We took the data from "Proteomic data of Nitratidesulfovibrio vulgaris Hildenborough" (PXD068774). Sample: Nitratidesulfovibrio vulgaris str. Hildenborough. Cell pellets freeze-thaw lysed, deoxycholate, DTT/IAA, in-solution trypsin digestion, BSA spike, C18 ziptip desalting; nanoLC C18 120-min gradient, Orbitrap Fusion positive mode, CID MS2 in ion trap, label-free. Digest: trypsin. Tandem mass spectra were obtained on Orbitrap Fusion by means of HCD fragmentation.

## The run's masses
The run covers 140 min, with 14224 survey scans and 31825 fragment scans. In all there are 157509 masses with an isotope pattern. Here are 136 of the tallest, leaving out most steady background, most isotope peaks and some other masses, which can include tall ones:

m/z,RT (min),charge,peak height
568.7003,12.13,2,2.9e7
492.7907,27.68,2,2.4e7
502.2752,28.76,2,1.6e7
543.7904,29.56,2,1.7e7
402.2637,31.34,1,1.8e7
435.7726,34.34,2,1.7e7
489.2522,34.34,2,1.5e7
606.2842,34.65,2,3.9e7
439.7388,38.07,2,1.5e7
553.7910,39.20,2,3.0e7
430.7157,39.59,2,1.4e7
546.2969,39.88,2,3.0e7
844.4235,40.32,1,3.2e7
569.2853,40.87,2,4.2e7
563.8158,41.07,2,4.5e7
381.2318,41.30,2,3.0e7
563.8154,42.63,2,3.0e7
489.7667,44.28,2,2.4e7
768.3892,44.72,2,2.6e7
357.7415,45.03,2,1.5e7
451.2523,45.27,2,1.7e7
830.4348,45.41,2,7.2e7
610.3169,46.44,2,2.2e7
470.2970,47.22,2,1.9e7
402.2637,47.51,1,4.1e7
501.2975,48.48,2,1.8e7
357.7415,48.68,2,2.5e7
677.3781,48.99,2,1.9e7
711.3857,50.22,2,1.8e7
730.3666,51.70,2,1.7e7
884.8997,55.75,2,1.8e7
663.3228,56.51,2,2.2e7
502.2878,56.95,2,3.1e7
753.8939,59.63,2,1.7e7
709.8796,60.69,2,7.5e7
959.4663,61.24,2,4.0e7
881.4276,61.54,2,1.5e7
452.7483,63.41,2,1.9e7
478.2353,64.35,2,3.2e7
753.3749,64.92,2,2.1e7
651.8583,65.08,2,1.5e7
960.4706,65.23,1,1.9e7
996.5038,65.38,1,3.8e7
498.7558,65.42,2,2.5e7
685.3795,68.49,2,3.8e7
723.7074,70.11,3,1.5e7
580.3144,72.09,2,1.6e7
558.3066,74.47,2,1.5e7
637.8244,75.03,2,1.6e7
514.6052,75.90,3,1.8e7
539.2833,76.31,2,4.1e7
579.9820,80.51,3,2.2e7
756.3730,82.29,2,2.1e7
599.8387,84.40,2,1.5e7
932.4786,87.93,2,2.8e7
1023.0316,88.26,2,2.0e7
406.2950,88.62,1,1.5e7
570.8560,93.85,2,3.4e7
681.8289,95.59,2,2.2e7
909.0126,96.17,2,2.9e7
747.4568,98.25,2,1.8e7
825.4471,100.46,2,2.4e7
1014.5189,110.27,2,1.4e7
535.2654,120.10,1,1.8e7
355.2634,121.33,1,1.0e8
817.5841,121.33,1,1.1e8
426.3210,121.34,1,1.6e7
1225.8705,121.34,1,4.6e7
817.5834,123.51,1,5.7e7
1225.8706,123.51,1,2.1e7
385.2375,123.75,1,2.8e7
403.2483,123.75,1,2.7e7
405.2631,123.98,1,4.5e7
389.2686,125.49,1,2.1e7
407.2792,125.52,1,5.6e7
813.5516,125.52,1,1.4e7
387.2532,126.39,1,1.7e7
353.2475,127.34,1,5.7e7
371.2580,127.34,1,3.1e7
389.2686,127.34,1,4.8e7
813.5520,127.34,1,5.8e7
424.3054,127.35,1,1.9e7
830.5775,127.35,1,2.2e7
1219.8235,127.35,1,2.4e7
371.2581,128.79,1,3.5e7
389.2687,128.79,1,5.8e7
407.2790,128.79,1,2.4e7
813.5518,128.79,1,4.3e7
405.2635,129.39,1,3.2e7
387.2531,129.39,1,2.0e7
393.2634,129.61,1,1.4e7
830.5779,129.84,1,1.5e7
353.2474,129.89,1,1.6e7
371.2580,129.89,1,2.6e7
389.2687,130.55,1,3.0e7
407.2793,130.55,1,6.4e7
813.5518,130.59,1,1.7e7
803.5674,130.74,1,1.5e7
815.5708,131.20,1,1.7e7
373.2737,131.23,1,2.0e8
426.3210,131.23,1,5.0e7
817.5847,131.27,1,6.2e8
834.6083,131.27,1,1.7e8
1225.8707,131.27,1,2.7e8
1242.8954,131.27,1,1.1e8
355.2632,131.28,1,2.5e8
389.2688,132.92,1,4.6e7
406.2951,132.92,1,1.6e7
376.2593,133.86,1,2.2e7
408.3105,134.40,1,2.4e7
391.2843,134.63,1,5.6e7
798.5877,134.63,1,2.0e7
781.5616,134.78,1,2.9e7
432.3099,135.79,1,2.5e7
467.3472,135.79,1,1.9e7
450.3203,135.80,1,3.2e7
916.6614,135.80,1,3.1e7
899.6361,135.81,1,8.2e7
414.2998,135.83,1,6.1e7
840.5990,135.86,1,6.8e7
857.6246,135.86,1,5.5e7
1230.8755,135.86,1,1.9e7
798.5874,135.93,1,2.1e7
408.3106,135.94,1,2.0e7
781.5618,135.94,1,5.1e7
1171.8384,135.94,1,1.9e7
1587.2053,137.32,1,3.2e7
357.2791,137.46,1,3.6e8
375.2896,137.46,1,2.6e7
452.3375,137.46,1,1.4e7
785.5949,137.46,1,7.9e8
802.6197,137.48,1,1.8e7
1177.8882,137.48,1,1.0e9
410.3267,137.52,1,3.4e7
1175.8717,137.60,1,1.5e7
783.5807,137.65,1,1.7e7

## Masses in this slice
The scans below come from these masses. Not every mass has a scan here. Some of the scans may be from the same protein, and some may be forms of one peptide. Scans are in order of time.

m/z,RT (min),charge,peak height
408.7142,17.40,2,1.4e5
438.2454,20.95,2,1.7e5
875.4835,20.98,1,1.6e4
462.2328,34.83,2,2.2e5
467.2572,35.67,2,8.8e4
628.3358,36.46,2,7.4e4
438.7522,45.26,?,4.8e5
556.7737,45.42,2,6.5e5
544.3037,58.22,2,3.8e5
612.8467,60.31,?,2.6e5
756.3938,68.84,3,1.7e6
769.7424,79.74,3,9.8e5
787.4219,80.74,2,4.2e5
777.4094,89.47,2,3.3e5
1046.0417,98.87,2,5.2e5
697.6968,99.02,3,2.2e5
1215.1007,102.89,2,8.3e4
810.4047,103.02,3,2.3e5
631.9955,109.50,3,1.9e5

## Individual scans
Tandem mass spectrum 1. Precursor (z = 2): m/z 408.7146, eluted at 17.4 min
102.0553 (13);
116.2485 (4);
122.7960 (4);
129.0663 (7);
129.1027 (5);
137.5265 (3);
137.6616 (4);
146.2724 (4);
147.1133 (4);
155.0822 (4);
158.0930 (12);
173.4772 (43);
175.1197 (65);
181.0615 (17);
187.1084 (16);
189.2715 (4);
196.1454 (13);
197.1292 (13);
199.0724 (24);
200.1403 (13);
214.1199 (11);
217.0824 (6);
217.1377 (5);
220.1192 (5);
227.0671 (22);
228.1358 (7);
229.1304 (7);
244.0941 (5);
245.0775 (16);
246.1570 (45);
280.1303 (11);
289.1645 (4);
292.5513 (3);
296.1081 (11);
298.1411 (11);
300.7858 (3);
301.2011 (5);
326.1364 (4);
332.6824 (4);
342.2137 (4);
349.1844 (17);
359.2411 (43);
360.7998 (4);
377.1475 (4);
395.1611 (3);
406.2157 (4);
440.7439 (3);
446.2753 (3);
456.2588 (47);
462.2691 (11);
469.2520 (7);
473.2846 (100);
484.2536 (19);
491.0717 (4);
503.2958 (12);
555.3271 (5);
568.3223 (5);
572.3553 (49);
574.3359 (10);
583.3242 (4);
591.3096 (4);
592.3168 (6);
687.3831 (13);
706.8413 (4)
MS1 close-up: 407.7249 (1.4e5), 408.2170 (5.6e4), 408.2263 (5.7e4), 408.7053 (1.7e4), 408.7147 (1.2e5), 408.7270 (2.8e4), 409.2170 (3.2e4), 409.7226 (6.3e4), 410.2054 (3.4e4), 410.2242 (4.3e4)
Candidate peptides:
1. EDVNLAR (99%)
Peak identities: a1 102.0553 | y1-17 158.0930 | y1 175.1197 | internal NL-28 200.1403 | internal VN 214.1199 | a2 217.0824 | b2-18 227.0671 | internal NL 228.1358 | y2-17 229.1304 | b2 245.0775 | y2 246.1570 | b3-18 326.1364 | y3-17 342.2137 | y3 359.2411 | y4-17 456.2588 | y4 473.2846 | y5-17 555.3271 | y5 572.3553 | y6 687.3831

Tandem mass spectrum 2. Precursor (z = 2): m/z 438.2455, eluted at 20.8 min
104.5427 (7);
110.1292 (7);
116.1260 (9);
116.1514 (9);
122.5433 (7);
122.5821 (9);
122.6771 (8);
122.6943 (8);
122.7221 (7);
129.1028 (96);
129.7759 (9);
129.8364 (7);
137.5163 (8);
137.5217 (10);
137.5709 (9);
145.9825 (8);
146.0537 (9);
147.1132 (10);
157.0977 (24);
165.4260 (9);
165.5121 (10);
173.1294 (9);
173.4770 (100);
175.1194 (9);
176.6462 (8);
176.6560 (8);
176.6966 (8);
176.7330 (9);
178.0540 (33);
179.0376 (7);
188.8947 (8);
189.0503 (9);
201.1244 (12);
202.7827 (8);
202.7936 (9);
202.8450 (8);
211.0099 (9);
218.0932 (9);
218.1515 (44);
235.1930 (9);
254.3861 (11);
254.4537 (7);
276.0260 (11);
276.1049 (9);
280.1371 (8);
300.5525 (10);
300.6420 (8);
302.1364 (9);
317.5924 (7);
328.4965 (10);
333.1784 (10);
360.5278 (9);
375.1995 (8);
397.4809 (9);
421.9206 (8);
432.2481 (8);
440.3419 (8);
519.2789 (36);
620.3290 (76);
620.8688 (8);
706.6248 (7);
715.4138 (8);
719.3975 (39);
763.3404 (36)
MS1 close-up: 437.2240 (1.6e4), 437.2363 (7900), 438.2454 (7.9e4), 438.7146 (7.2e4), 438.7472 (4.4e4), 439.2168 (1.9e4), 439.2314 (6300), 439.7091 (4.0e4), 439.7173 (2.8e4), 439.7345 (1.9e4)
Candidate peptides:
1. GVVTSVDAK (99%)
Peak identities: a2 129.1028 | y1 147.1132 | b2 157.0977 | y2-17 201.1244 | y2 218.1515 | internal SVD 302.1364 | y3 333.1784 | y4 432.2481 | y5 519.2789 | y6 620.3290 | y7 719.3975

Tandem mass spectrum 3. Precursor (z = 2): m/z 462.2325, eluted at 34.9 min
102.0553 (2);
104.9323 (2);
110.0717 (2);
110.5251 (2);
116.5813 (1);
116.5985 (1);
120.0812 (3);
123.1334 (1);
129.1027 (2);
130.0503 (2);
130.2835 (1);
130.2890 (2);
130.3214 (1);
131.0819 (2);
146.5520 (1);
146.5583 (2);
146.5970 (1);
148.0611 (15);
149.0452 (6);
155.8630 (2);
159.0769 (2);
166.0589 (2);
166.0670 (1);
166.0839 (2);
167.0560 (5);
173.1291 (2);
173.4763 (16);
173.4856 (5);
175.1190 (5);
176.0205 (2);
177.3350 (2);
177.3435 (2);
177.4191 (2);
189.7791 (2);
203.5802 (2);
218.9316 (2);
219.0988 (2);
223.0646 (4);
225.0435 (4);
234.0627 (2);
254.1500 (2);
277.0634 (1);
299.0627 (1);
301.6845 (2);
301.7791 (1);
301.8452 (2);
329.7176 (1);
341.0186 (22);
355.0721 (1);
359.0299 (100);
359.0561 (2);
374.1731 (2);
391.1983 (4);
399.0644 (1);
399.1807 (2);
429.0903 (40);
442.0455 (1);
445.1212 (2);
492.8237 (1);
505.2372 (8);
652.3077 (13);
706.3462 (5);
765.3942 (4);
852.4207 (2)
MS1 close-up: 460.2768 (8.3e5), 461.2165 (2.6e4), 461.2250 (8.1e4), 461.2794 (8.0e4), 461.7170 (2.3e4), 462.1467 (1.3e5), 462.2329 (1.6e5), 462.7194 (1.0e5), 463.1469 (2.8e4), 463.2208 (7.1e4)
Candidate peptides:
1. ASLFNTDR (90%)
Peak identities: imm. F 120.0812 | a2 131.0819 | b2 159.0769 | y1 175.1190 | b3-18 254.1500 | y3-17 374.1731 | y3 391.1983 | y4 505.2372 | y5 652.3077 | y6 765.3942 | y7 852.4207

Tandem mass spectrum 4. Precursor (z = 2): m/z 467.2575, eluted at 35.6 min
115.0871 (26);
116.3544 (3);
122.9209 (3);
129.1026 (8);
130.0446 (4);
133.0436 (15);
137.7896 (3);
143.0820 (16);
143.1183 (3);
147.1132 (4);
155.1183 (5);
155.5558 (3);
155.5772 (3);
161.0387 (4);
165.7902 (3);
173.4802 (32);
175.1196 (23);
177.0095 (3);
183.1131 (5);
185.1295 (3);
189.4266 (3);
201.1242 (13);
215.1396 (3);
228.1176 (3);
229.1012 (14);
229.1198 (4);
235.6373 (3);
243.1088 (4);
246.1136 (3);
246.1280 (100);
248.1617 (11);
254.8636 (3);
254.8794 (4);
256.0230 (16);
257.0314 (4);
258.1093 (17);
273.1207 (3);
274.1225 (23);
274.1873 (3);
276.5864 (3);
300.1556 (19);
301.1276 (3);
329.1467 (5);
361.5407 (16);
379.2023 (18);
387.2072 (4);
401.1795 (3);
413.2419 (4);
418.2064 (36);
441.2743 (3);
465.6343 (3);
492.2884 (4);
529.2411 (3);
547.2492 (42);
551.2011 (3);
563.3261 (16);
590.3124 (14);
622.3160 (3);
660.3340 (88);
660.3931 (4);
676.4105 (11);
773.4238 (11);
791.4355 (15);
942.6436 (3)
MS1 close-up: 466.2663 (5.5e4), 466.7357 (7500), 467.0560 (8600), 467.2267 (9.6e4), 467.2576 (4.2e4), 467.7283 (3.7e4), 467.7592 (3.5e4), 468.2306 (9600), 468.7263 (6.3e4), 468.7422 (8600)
Candidate peptides:
1. AADIAIMTK (99%)
Peak identities: a2 115.0871 | y1-18 129.1026 | b2 143.0820 | y1 147.1132 | y2 248.1617 | b3 258.1093 | internal ADI 300.1556 | y3 379.2023 | internal DIAI 413.2419 | y4 492.2884 | y5 563.3261 | y6 676.4105 | y7-18 773.4238 | y7 791.4355

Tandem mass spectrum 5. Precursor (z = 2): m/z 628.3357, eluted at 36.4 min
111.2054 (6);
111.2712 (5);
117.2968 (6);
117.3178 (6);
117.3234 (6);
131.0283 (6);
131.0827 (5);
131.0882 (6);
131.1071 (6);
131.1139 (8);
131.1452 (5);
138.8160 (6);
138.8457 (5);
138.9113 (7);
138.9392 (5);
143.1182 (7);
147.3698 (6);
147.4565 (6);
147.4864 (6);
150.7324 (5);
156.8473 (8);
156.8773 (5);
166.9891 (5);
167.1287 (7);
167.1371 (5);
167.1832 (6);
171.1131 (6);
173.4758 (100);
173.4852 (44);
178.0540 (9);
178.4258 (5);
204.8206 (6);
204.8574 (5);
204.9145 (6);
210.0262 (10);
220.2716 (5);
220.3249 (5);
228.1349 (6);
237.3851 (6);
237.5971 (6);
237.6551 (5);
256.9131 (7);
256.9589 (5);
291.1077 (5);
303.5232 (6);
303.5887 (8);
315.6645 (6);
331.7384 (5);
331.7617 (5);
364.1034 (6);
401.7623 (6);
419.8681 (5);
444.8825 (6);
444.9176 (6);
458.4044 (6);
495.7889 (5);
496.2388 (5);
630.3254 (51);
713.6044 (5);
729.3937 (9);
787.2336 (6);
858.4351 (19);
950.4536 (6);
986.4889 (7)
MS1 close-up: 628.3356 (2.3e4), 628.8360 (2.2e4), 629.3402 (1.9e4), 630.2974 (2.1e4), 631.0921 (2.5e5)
Candidate peptides:
1. GLVQEVPQTER (99%)
Peak identities: a2 143.1182 | b2 171.1131 | y5(2+) 315.6645 | y5 630.3254 | y6 729.3937 | y7 858.4351 | y8 986.4889

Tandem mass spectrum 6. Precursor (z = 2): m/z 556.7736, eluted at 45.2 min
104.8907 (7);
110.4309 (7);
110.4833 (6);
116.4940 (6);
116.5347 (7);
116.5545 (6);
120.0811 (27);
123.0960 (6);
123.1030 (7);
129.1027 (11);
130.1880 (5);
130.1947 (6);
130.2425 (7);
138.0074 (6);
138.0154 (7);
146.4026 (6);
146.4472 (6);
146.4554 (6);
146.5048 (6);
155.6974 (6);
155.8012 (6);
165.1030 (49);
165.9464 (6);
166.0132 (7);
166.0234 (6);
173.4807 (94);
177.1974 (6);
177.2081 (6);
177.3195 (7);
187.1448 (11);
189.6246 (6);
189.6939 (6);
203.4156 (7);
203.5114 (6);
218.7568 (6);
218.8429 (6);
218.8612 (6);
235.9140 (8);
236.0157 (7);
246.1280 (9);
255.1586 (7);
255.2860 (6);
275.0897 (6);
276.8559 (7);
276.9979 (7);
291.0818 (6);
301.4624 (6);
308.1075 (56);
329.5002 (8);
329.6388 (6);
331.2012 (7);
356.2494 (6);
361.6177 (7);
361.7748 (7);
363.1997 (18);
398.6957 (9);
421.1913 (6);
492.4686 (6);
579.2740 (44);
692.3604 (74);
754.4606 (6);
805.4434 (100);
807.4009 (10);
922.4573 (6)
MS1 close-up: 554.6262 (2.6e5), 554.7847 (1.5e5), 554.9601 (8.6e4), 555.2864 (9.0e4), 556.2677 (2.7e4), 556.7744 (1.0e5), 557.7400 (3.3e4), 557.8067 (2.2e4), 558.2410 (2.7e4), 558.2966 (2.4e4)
Candidate peptides:
1. FC[Carbamidomethyl]IITDTSR (99%)
Peak identities: imm. F 120.0811 | b2 308.1075 | y3 363.1997 | b3 421.1913 | y5 579.2740 | y6 692.3604 | y7 805.4434

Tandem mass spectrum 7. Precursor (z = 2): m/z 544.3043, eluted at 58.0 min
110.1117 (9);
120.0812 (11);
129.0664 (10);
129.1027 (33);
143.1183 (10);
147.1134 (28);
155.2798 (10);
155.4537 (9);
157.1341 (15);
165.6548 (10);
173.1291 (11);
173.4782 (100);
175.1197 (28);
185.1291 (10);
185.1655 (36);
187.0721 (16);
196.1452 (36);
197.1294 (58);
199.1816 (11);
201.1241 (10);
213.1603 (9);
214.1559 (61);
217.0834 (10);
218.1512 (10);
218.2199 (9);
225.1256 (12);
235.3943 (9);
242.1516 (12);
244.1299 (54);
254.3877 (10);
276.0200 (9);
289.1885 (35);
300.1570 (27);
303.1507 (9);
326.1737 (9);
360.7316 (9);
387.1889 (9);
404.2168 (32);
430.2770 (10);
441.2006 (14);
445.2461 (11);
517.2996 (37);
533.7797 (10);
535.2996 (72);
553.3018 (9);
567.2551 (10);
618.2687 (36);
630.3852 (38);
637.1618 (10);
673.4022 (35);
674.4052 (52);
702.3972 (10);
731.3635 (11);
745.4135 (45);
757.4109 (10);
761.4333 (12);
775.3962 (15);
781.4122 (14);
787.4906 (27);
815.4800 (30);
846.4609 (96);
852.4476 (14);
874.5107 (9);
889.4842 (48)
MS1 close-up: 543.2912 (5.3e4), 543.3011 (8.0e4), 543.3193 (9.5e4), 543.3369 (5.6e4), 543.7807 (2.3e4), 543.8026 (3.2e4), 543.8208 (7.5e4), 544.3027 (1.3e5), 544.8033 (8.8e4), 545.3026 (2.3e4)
Candidate peptides:
1. QITDLLDAAK (99%)
Peak identities: y1-18 129.1027 | y1 147.1134 | y2-17 201.1241 | a2 214.1559 | y2 218.1512 | b2-17 225.1256 | b2 242.1516 | y3 289.1885 | internal LDA 300.1570 | b3-17 326.1737 | y4-17 387.1889 | y4 404.2168 | b4-17 441.2006 | y5 517.2996 | p-18(2+) 535.2996 | b5-18 553.3018 | y6 630.3852 | y7 745.4135 | b7-18 781.4122 | y8 846.4609 | b8-18 852.4476

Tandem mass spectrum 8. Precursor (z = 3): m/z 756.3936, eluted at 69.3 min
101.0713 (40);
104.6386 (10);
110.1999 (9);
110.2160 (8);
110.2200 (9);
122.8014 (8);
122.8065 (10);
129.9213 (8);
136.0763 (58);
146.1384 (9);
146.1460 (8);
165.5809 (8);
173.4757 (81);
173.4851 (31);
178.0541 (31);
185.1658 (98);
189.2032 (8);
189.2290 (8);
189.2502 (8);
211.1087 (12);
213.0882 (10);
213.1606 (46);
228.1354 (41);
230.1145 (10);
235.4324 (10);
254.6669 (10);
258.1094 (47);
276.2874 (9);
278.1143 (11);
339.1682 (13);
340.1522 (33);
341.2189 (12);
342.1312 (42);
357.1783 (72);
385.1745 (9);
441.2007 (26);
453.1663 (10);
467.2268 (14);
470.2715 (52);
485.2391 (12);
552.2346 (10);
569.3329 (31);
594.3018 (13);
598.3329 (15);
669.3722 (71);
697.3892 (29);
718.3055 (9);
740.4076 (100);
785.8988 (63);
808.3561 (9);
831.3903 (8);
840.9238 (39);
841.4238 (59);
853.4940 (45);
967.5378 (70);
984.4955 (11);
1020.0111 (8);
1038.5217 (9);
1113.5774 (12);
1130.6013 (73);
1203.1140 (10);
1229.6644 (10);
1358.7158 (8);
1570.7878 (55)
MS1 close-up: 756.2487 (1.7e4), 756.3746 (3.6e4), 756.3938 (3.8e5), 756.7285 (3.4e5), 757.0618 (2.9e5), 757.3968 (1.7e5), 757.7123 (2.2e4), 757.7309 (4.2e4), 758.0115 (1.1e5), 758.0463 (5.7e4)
Candidate peptides:
1. IVQEVQPDEVYNLAAQSHVK (99%)
Peak identities: imm. Q 101.0713 | imm. Y 136.0763 | a2 185.1658 | internal PD 213.0882 | b2 213.1606 | internal VQ 228.1354 | internal QE-28 230.1145 | internal QE 258.1094 | internal YN 278.1143 | internal VQE-18 339.1682 | b3 341.2189 | internal PDE 342.1312 | internal VQE 357.1783 | internal PDEV 441.2007 | y4 470.2715 | internal QEVQ 485.2391 | b5 569.3329 | y5 598.3329 | y6 669.3722 | b6 697.3892 | internal PDEVYN 718.3055 | y7 740.4076 | y14(2+) 785.8988 | y15-18(2+) 840.9238 | y15-17(2+) 841.4238 | y8 853.4940 | y9 967.5378 | b9 1038.5217 | y10-17 1113.5774 | y10 1130.6013 | y11 1229.6644 | y12 1358.7158 | y14 1570.7878

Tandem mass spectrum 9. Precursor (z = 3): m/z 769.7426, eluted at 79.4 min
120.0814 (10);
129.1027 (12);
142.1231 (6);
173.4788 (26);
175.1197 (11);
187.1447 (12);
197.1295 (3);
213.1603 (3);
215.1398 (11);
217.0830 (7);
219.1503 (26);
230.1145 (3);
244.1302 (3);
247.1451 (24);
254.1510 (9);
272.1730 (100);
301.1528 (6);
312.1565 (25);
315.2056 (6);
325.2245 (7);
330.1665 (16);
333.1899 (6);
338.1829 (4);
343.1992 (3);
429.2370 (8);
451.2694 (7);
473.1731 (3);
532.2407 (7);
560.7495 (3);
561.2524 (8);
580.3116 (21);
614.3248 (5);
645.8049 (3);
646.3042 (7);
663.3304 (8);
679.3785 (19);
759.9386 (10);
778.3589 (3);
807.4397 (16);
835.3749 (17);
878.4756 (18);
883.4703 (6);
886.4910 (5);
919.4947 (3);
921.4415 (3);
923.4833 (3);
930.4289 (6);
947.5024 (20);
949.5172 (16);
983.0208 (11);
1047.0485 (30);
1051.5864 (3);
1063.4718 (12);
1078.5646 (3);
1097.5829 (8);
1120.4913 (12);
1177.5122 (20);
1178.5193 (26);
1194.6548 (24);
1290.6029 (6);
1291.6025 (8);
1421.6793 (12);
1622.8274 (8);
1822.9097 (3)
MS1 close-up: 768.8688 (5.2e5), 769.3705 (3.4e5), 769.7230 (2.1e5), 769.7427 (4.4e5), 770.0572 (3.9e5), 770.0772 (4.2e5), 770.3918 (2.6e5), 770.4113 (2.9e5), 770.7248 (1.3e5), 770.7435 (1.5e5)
Candidate peptides:
1. LTGAAGASC[Carbamidomethyl]PVKPGDVLVQVDPR (90%)
Peak identities: y1 175.1197 | a2 187.1447 | b2-18 197.1295 | b2 215.1398 | internal TGA 230.1145 | b3-18 254.1510 | y2 272.1730 | internal TGAA 301.1528 | internal VDP 312.1565 | a4 315.2056 | internal PVK 325.2245 | b4 343.1992 | y5 614.3248 | y14(2+) 759.9386 | y16(2+) 883.4703 | y18(2+) 947.5024 | y19(2+) 983.0208 | y21(2+) 1047.0485 | y11 1194.6548
Looks chimeric with: FVIGGPMGDC[Carbamidomethyl]GLTGR (2+), giving b2 247.1451 | y3 333.1899 | y6 663.3304 | y7 778.3589 | y8 835.3749 | y10 1063.4718 | y11 1120.4913 | y12 1177.5122 | y13 1290.6029

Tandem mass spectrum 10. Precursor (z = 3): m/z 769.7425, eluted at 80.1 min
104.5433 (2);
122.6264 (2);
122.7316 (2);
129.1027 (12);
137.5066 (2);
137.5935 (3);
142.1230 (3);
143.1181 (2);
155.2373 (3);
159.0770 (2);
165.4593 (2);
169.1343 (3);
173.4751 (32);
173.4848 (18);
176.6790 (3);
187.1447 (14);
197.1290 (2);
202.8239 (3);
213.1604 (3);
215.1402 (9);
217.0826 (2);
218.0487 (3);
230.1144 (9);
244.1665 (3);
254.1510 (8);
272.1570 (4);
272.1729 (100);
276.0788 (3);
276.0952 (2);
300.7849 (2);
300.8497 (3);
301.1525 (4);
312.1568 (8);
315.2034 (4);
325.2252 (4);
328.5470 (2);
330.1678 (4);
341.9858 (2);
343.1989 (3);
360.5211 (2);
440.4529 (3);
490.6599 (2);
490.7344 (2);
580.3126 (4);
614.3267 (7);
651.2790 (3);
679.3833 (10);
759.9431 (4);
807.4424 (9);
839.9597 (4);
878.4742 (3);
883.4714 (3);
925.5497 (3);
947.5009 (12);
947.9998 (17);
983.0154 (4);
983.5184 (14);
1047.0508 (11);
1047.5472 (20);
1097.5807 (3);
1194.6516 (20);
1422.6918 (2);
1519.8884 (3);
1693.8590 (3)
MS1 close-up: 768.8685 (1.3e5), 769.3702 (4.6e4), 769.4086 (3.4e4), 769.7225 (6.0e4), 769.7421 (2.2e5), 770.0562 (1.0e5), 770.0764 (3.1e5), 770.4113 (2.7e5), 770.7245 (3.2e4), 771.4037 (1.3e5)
Same precursor as scan 9. Shared peaks include scan 9's y2, y5, y11, y14(2+), y16(2+), y18(2+), y19(2+) and y21(2+).
Candidate peptides:
1. LTGAAGASC[Carbamidomethyl]PVKPGDVLVQVDPR (99%)
Peak identities: internal TG 159.0770 | a2 187.1447 | b2-18 197.1290 | internal VL 213.1604 | b2 215.1402 | internal TGA 230.1144 | a3 244.1665 | b3-18 254.1510 | y2 272.1729 | internal TGAA 301.1525 | internal VDP 312.1568 | a4 315.2034 | internal PVK 325.2252 | b4 343.1989 | y5 614.3267 | y14(2+) 759.9431 | y15(2+) 839.9597 | y16(2+) 883.4714 | y8 925.5497 | y18(2+) 947.5009 | y18(2+) M+1 947.9998 | y19(2+) 983.0154 | y21(2+) 1047.0508 | y21(2+) M+1 1047.5472 | y11 1194.6516
Looks chimeric with: DTLVLDKTPDMEAAQVEIYR (3+), giving b2 217.0826 | b3 330.1678 | y4 580.3126 | y5 679.3833 | y6 807.4424 | y7 878.4742

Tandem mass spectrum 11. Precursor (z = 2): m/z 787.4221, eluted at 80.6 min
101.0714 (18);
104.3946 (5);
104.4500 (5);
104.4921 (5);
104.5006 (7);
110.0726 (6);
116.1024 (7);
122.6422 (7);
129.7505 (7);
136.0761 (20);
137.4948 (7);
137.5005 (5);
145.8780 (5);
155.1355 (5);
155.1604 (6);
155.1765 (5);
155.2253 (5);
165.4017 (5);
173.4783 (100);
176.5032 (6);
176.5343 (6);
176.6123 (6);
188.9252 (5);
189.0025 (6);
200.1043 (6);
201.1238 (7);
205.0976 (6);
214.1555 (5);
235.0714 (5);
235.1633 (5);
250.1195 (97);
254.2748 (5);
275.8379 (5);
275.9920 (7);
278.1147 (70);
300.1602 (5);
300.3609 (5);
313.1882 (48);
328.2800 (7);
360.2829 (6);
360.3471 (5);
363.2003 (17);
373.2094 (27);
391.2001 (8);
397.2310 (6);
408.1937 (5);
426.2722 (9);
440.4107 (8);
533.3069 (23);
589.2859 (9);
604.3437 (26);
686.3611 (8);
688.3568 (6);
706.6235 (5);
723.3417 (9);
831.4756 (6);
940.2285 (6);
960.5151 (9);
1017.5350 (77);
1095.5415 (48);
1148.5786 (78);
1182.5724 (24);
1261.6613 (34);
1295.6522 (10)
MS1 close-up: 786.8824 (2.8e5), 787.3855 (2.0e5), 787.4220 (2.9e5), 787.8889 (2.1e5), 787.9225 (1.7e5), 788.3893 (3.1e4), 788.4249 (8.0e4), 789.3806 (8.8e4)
Candidate peptides:
1. IAQLMGENIAGLSTR (99%)
Peak identities: imm. Q 101.0714 | b3 313.1882 | y3 363.2003 | b4 426.2722 | y5 533.3069 | y6 604.3437 | y13-18(2+) 686.3611 | y8 831.4756 | y9 960.5151 | y10 1017.5350 | y11 1148.5786 | y12 1261.6613

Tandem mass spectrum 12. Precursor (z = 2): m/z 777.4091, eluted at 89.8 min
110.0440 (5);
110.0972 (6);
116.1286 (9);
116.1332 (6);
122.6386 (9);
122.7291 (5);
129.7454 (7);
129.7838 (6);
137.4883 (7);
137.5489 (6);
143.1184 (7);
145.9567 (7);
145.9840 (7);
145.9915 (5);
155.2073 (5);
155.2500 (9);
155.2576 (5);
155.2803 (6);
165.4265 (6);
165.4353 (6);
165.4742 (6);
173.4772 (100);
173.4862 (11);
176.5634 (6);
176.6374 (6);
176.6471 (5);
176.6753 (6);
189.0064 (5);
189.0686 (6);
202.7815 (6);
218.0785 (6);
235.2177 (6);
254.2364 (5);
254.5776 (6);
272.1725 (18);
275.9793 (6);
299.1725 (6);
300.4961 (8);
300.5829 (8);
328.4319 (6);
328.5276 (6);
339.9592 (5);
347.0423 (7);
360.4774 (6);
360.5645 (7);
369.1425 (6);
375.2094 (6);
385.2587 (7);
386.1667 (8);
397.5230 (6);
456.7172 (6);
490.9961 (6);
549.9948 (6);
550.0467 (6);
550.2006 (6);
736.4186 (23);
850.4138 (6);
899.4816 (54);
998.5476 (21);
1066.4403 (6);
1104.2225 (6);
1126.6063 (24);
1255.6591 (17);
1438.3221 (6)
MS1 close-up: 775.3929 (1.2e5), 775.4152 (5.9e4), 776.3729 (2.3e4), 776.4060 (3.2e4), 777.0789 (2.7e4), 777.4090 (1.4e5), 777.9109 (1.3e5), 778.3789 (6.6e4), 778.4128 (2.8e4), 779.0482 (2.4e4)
Candidate peptides:
1. AVQEQVYGFFIPR (99%)
Peak identities: a2 143.1184 | y2 272.1725 | b3 299.1725 | y3 385.2587 | internal QEQ 386.1667 | y6 736.4186 | y7 899.4816 | y8 998.5476 | y9 1126.6063 | y10 1255.6591

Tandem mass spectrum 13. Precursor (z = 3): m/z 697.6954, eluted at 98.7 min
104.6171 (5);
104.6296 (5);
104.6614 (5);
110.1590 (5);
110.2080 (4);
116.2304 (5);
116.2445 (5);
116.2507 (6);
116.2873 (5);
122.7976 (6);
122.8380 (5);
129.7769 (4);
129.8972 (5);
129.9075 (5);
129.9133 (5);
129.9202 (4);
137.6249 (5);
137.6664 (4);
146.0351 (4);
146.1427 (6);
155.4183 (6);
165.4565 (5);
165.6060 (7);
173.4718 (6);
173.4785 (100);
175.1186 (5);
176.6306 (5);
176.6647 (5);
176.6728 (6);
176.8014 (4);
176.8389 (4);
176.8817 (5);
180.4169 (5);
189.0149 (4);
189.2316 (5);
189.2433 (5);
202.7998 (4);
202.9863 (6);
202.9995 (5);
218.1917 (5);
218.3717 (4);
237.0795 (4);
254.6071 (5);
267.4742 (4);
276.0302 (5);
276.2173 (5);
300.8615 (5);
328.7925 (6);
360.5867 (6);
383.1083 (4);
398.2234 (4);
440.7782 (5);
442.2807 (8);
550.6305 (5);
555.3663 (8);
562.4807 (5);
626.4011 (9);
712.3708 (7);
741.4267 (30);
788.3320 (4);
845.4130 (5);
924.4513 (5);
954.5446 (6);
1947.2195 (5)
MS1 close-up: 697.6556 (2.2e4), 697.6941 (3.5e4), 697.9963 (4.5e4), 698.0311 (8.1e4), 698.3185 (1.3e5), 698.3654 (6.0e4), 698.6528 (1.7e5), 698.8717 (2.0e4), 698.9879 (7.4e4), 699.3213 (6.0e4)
Candidate peptides:
1. VSFELPEYTANVDALGPLR (90%)
Peak identities: y1 175.1186 | y4 442.2807 | y5 555.3663 | y6 626.4011 | y7 741.4267 | y9 954.5446

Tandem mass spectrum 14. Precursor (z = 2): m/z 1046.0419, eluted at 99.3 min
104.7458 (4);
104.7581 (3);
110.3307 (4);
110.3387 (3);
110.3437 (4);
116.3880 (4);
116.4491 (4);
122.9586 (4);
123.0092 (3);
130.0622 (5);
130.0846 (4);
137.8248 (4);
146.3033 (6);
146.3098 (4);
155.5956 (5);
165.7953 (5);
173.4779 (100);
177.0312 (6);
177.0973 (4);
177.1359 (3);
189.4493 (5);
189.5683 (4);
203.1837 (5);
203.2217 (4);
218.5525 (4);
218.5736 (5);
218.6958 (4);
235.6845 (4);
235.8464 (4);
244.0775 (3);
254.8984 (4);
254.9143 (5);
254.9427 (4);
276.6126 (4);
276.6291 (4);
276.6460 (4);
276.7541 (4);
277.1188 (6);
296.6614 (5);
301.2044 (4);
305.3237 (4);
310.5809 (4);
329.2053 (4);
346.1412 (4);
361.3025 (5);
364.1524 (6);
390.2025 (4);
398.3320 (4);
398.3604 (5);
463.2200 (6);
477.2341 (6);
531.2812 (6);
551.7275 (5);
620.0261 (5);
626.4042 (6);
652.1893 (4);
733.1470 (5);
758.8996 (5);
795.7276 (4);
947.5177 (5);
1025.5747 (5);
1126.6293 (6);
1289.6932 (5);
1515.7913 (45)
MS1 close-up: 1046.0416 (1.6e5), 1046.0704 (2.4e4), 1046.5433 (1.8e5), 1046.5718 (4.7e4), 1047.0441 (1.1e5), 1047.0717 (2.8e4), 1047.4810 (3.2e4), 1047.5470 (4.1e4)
Candidate peptides:
1. VSFELPEYTANVDALGPLR (90%)
Peak identities: b4 463.2200 | y6 626.4042 | y10 1025.5747 | y11 1126.6293 | y12 1289.6932 | y14 1515.7913

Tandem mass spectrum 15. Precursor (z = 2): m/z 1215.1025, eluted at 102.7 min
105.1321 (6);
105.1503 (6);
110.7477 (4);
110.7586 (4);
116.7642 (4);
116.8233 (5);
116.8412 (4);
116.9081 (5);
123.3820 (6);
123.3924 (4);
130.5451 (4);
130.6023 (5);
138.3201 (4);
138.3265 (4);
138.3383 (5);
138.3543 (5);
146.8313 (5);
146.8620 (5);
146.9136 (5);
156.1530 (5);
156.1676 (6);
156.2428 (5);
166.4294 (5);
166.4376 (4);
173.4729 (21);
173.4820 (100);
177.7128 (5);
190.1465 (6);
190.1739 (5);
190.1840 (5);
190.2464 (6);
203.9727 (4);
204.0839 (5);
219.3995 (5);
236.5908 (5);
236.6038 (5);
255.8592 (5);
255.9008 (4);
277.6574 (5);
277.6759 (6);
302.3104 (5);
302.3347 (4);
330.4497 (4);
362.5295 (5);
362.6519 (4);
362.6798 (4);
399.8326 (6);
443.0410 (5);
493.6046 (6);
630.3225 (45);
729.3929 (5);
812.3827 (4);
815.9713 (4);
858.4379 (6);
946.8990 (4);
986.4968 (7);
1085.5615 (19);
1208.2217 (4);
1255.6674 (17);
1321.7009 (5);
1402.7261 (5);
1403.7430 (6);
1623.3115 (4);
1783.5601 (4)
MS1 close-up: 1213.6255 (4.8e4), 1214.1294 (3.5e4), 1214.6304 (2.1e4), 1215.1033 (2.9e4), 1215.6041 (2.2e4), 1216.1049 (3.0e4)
Relative to scan 5, the neutral mass is about 1173.53 Da heavier. The peaks in common include that scan's y5, y6, y7 and y8.
Candidate peptides:
1. FYQASTSELFGLVQEVPQTER (90%)
Peak identities: y5 630.3225 | y6 729.3929 | y7 858.4379 | y8 986.4968 | y9 1085.5615 | y11 1255.6674 | y12 1402.7261

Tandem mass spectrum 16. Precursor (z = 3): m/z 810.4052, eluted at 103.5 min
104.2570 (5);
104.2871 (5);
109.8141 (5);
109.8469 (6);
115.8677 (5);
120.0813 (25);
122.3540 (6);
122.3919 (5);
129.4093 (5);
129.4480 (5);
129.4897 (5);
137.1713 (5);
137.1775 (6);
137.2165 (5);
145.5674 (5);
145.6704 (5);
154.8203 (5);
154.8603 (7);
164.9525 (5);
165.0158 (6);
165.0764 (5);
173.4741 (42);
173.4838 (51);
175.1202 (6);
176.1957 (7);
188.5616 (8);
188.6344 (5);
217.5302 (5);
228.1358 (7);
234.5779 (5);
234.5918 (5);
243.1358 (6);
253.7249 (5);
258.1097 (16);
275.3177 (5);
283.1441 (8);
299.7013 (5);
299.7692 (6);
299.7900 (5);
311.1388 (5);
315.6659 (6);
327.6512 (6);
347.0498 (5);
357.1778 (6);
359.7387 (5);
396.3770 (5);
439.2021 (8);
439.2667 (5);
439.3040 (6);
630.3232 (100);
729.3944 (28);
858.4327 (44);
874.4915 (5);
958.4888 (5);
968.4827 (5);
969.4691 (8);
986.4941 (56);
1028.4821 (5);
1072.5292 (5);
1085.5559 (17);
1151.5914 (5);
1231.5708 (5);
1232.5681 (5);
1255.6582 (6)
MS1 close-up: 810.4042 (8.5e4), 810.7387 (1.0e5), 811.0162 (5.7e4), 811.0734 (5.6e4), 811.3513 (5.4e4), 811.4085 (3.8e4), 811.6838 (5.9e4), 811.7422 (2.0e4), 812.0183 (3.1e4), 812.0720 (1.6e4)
The same neutral mass as scan 15, in a different charge state. Recurring here: that scan's y5, y6, y7, y8, y9 and y11.
Candidate peptides:
1. FYQASTSELFGLVQEVPQTER (99%)
Peak identities: imm. F 120.0813 | y1 175.1202 | internal VQ 228.1358 | internal EL 243.1358 | internal QE 258.1097 | a2 283.1441 | b2 311.1388 | y5(2+) 315.6659 | internal VQE 357.1778 | b3 439.2021 | y5 630.3232 | y6 729.3944 | y7 858.4327 | y8-18 968.4827 | y8-17 969.4691 | y8 986.4941 | y9 1085.5559 | b11 1231.5708 | b11 M+1 1232.5681 | y11 1255.6582

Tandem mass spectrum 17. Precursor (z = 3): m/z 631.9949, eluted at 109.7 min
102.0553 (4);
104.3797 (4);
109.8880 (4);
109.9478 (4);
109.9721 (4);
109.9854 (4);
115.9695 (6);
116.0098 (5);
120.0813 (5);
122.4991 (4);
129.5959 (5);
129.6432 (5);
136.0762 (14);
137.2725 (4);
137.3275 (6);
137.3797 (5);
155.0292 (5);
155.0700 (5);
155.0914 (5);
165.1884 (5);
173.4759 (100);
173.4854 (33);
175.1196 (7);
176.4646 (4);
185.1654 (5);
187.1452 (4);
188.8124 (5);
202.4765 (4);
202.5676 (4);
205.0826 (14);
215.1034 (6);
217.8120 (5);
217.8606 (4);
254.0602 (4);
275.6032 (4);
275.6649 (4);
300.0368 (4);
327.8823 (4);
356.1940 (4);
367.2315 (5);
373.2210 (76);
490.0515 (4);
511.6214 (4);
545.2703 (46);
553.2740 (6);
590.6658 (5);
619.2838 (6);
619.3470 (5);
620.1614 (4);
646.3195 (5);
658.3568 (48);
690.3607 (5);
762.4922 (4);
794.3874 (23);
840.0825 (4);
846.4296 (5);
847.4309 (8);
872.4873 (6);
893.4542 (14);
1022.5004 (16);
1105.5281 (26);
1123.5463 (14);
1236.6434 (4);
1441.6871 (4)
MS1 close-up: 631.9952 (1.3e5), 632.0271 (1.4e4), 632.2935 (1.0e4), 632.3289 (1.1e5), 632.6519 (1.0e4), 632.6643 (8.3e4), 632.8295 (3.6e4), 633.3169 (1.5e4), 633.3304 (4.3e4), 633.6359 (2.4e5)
Candidate peptides:
1. YFRPTEVETLLGDPTR (99%)
Peak identities: imm. E 102.0553 | imm. F 120.0813 | imm. Y 136.0762 | y1 175.1196 | y3-17 356.1940 | y3 373.2210 | y5 545.2703 | b9-18(2+) 553.2740 | y6 658.3568 | b6 794.3874 | y8 872.4873 | b7 893.4542 | b8 1022.5004 | b9-18 1105.5281 | b9 1123.5463

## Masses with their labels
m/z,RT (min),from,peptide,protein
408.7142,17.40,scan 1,EDVNLAR,gmd
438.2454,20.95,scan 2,GVVTSVDAK,gmd
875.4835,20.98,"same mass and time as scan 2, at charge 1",GVVTSVDAK,gmd
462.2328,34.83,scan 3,ASLFNTDR,gmd
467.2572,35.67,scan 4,AADIAIMTK,"Alcohol dehydrogenase, iron-containing (Q729E6)"
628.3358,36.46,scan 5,GLVQEVPQTER,gmd
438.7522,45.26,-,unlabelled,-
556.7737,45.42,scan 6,FC[Carbamidomethyl]IITDTSR,"Alcohol dehydrogenase, iron-containing (Q729E6)"
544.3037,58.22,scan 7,QITDLLDAAK,"Alcohol dehydrogenase, iron-containing (Q729E6)"
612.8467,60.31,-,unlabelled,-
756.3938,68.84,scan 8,IVQEVQPDEVYNLAAQSHVK,gmd
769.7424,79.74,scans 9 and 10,LTGAAGASC[Carbamidomethyl]PVKPGDVLVQVDPR,gmd
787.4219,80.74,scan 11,IAQLMGENIAGLSTR,"Alcohol dehydrogenase, iron-containing (Q729E6)"
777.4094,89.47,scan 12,AVQEQVYGFFIPR,"Alcohol dehydrogenase, iron-containing (Q729E6)"
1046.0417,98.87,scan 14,VSFELPEYTANVDALGPLR,gmd
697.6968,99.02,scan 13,VSFELPEYTANVDALGPLR,gmd
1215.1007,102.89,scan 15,FYQASTSELFGLVQEVPQTER,gmd
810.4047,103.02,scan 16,FYQASTSELFGLVQEVPQTER,gmd
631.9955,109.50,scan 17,YFRPTEVETLLGDPTR,gmd

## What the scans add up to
- Scans 1, 2, 3, 5, 8, 9, 10, 13, 14, 15, 16 and 17: 9 peptides of GDP-mannose 4,6-dehydratase (gmd, Q72EX0). These scans cover residues 35-42, 73-111, 127-147, 284-292, 297-335 and 358-364 of its 381 residues.
- Scans 4, 6, 7, 11 and 12: 5 peptides of Alcohol dehydrogenase, iron-containing (DVU_2405, Q729E6). These scans cover residues 2-14, 54-63, 153-161, 307-321 and 357-365 of its 393 residues.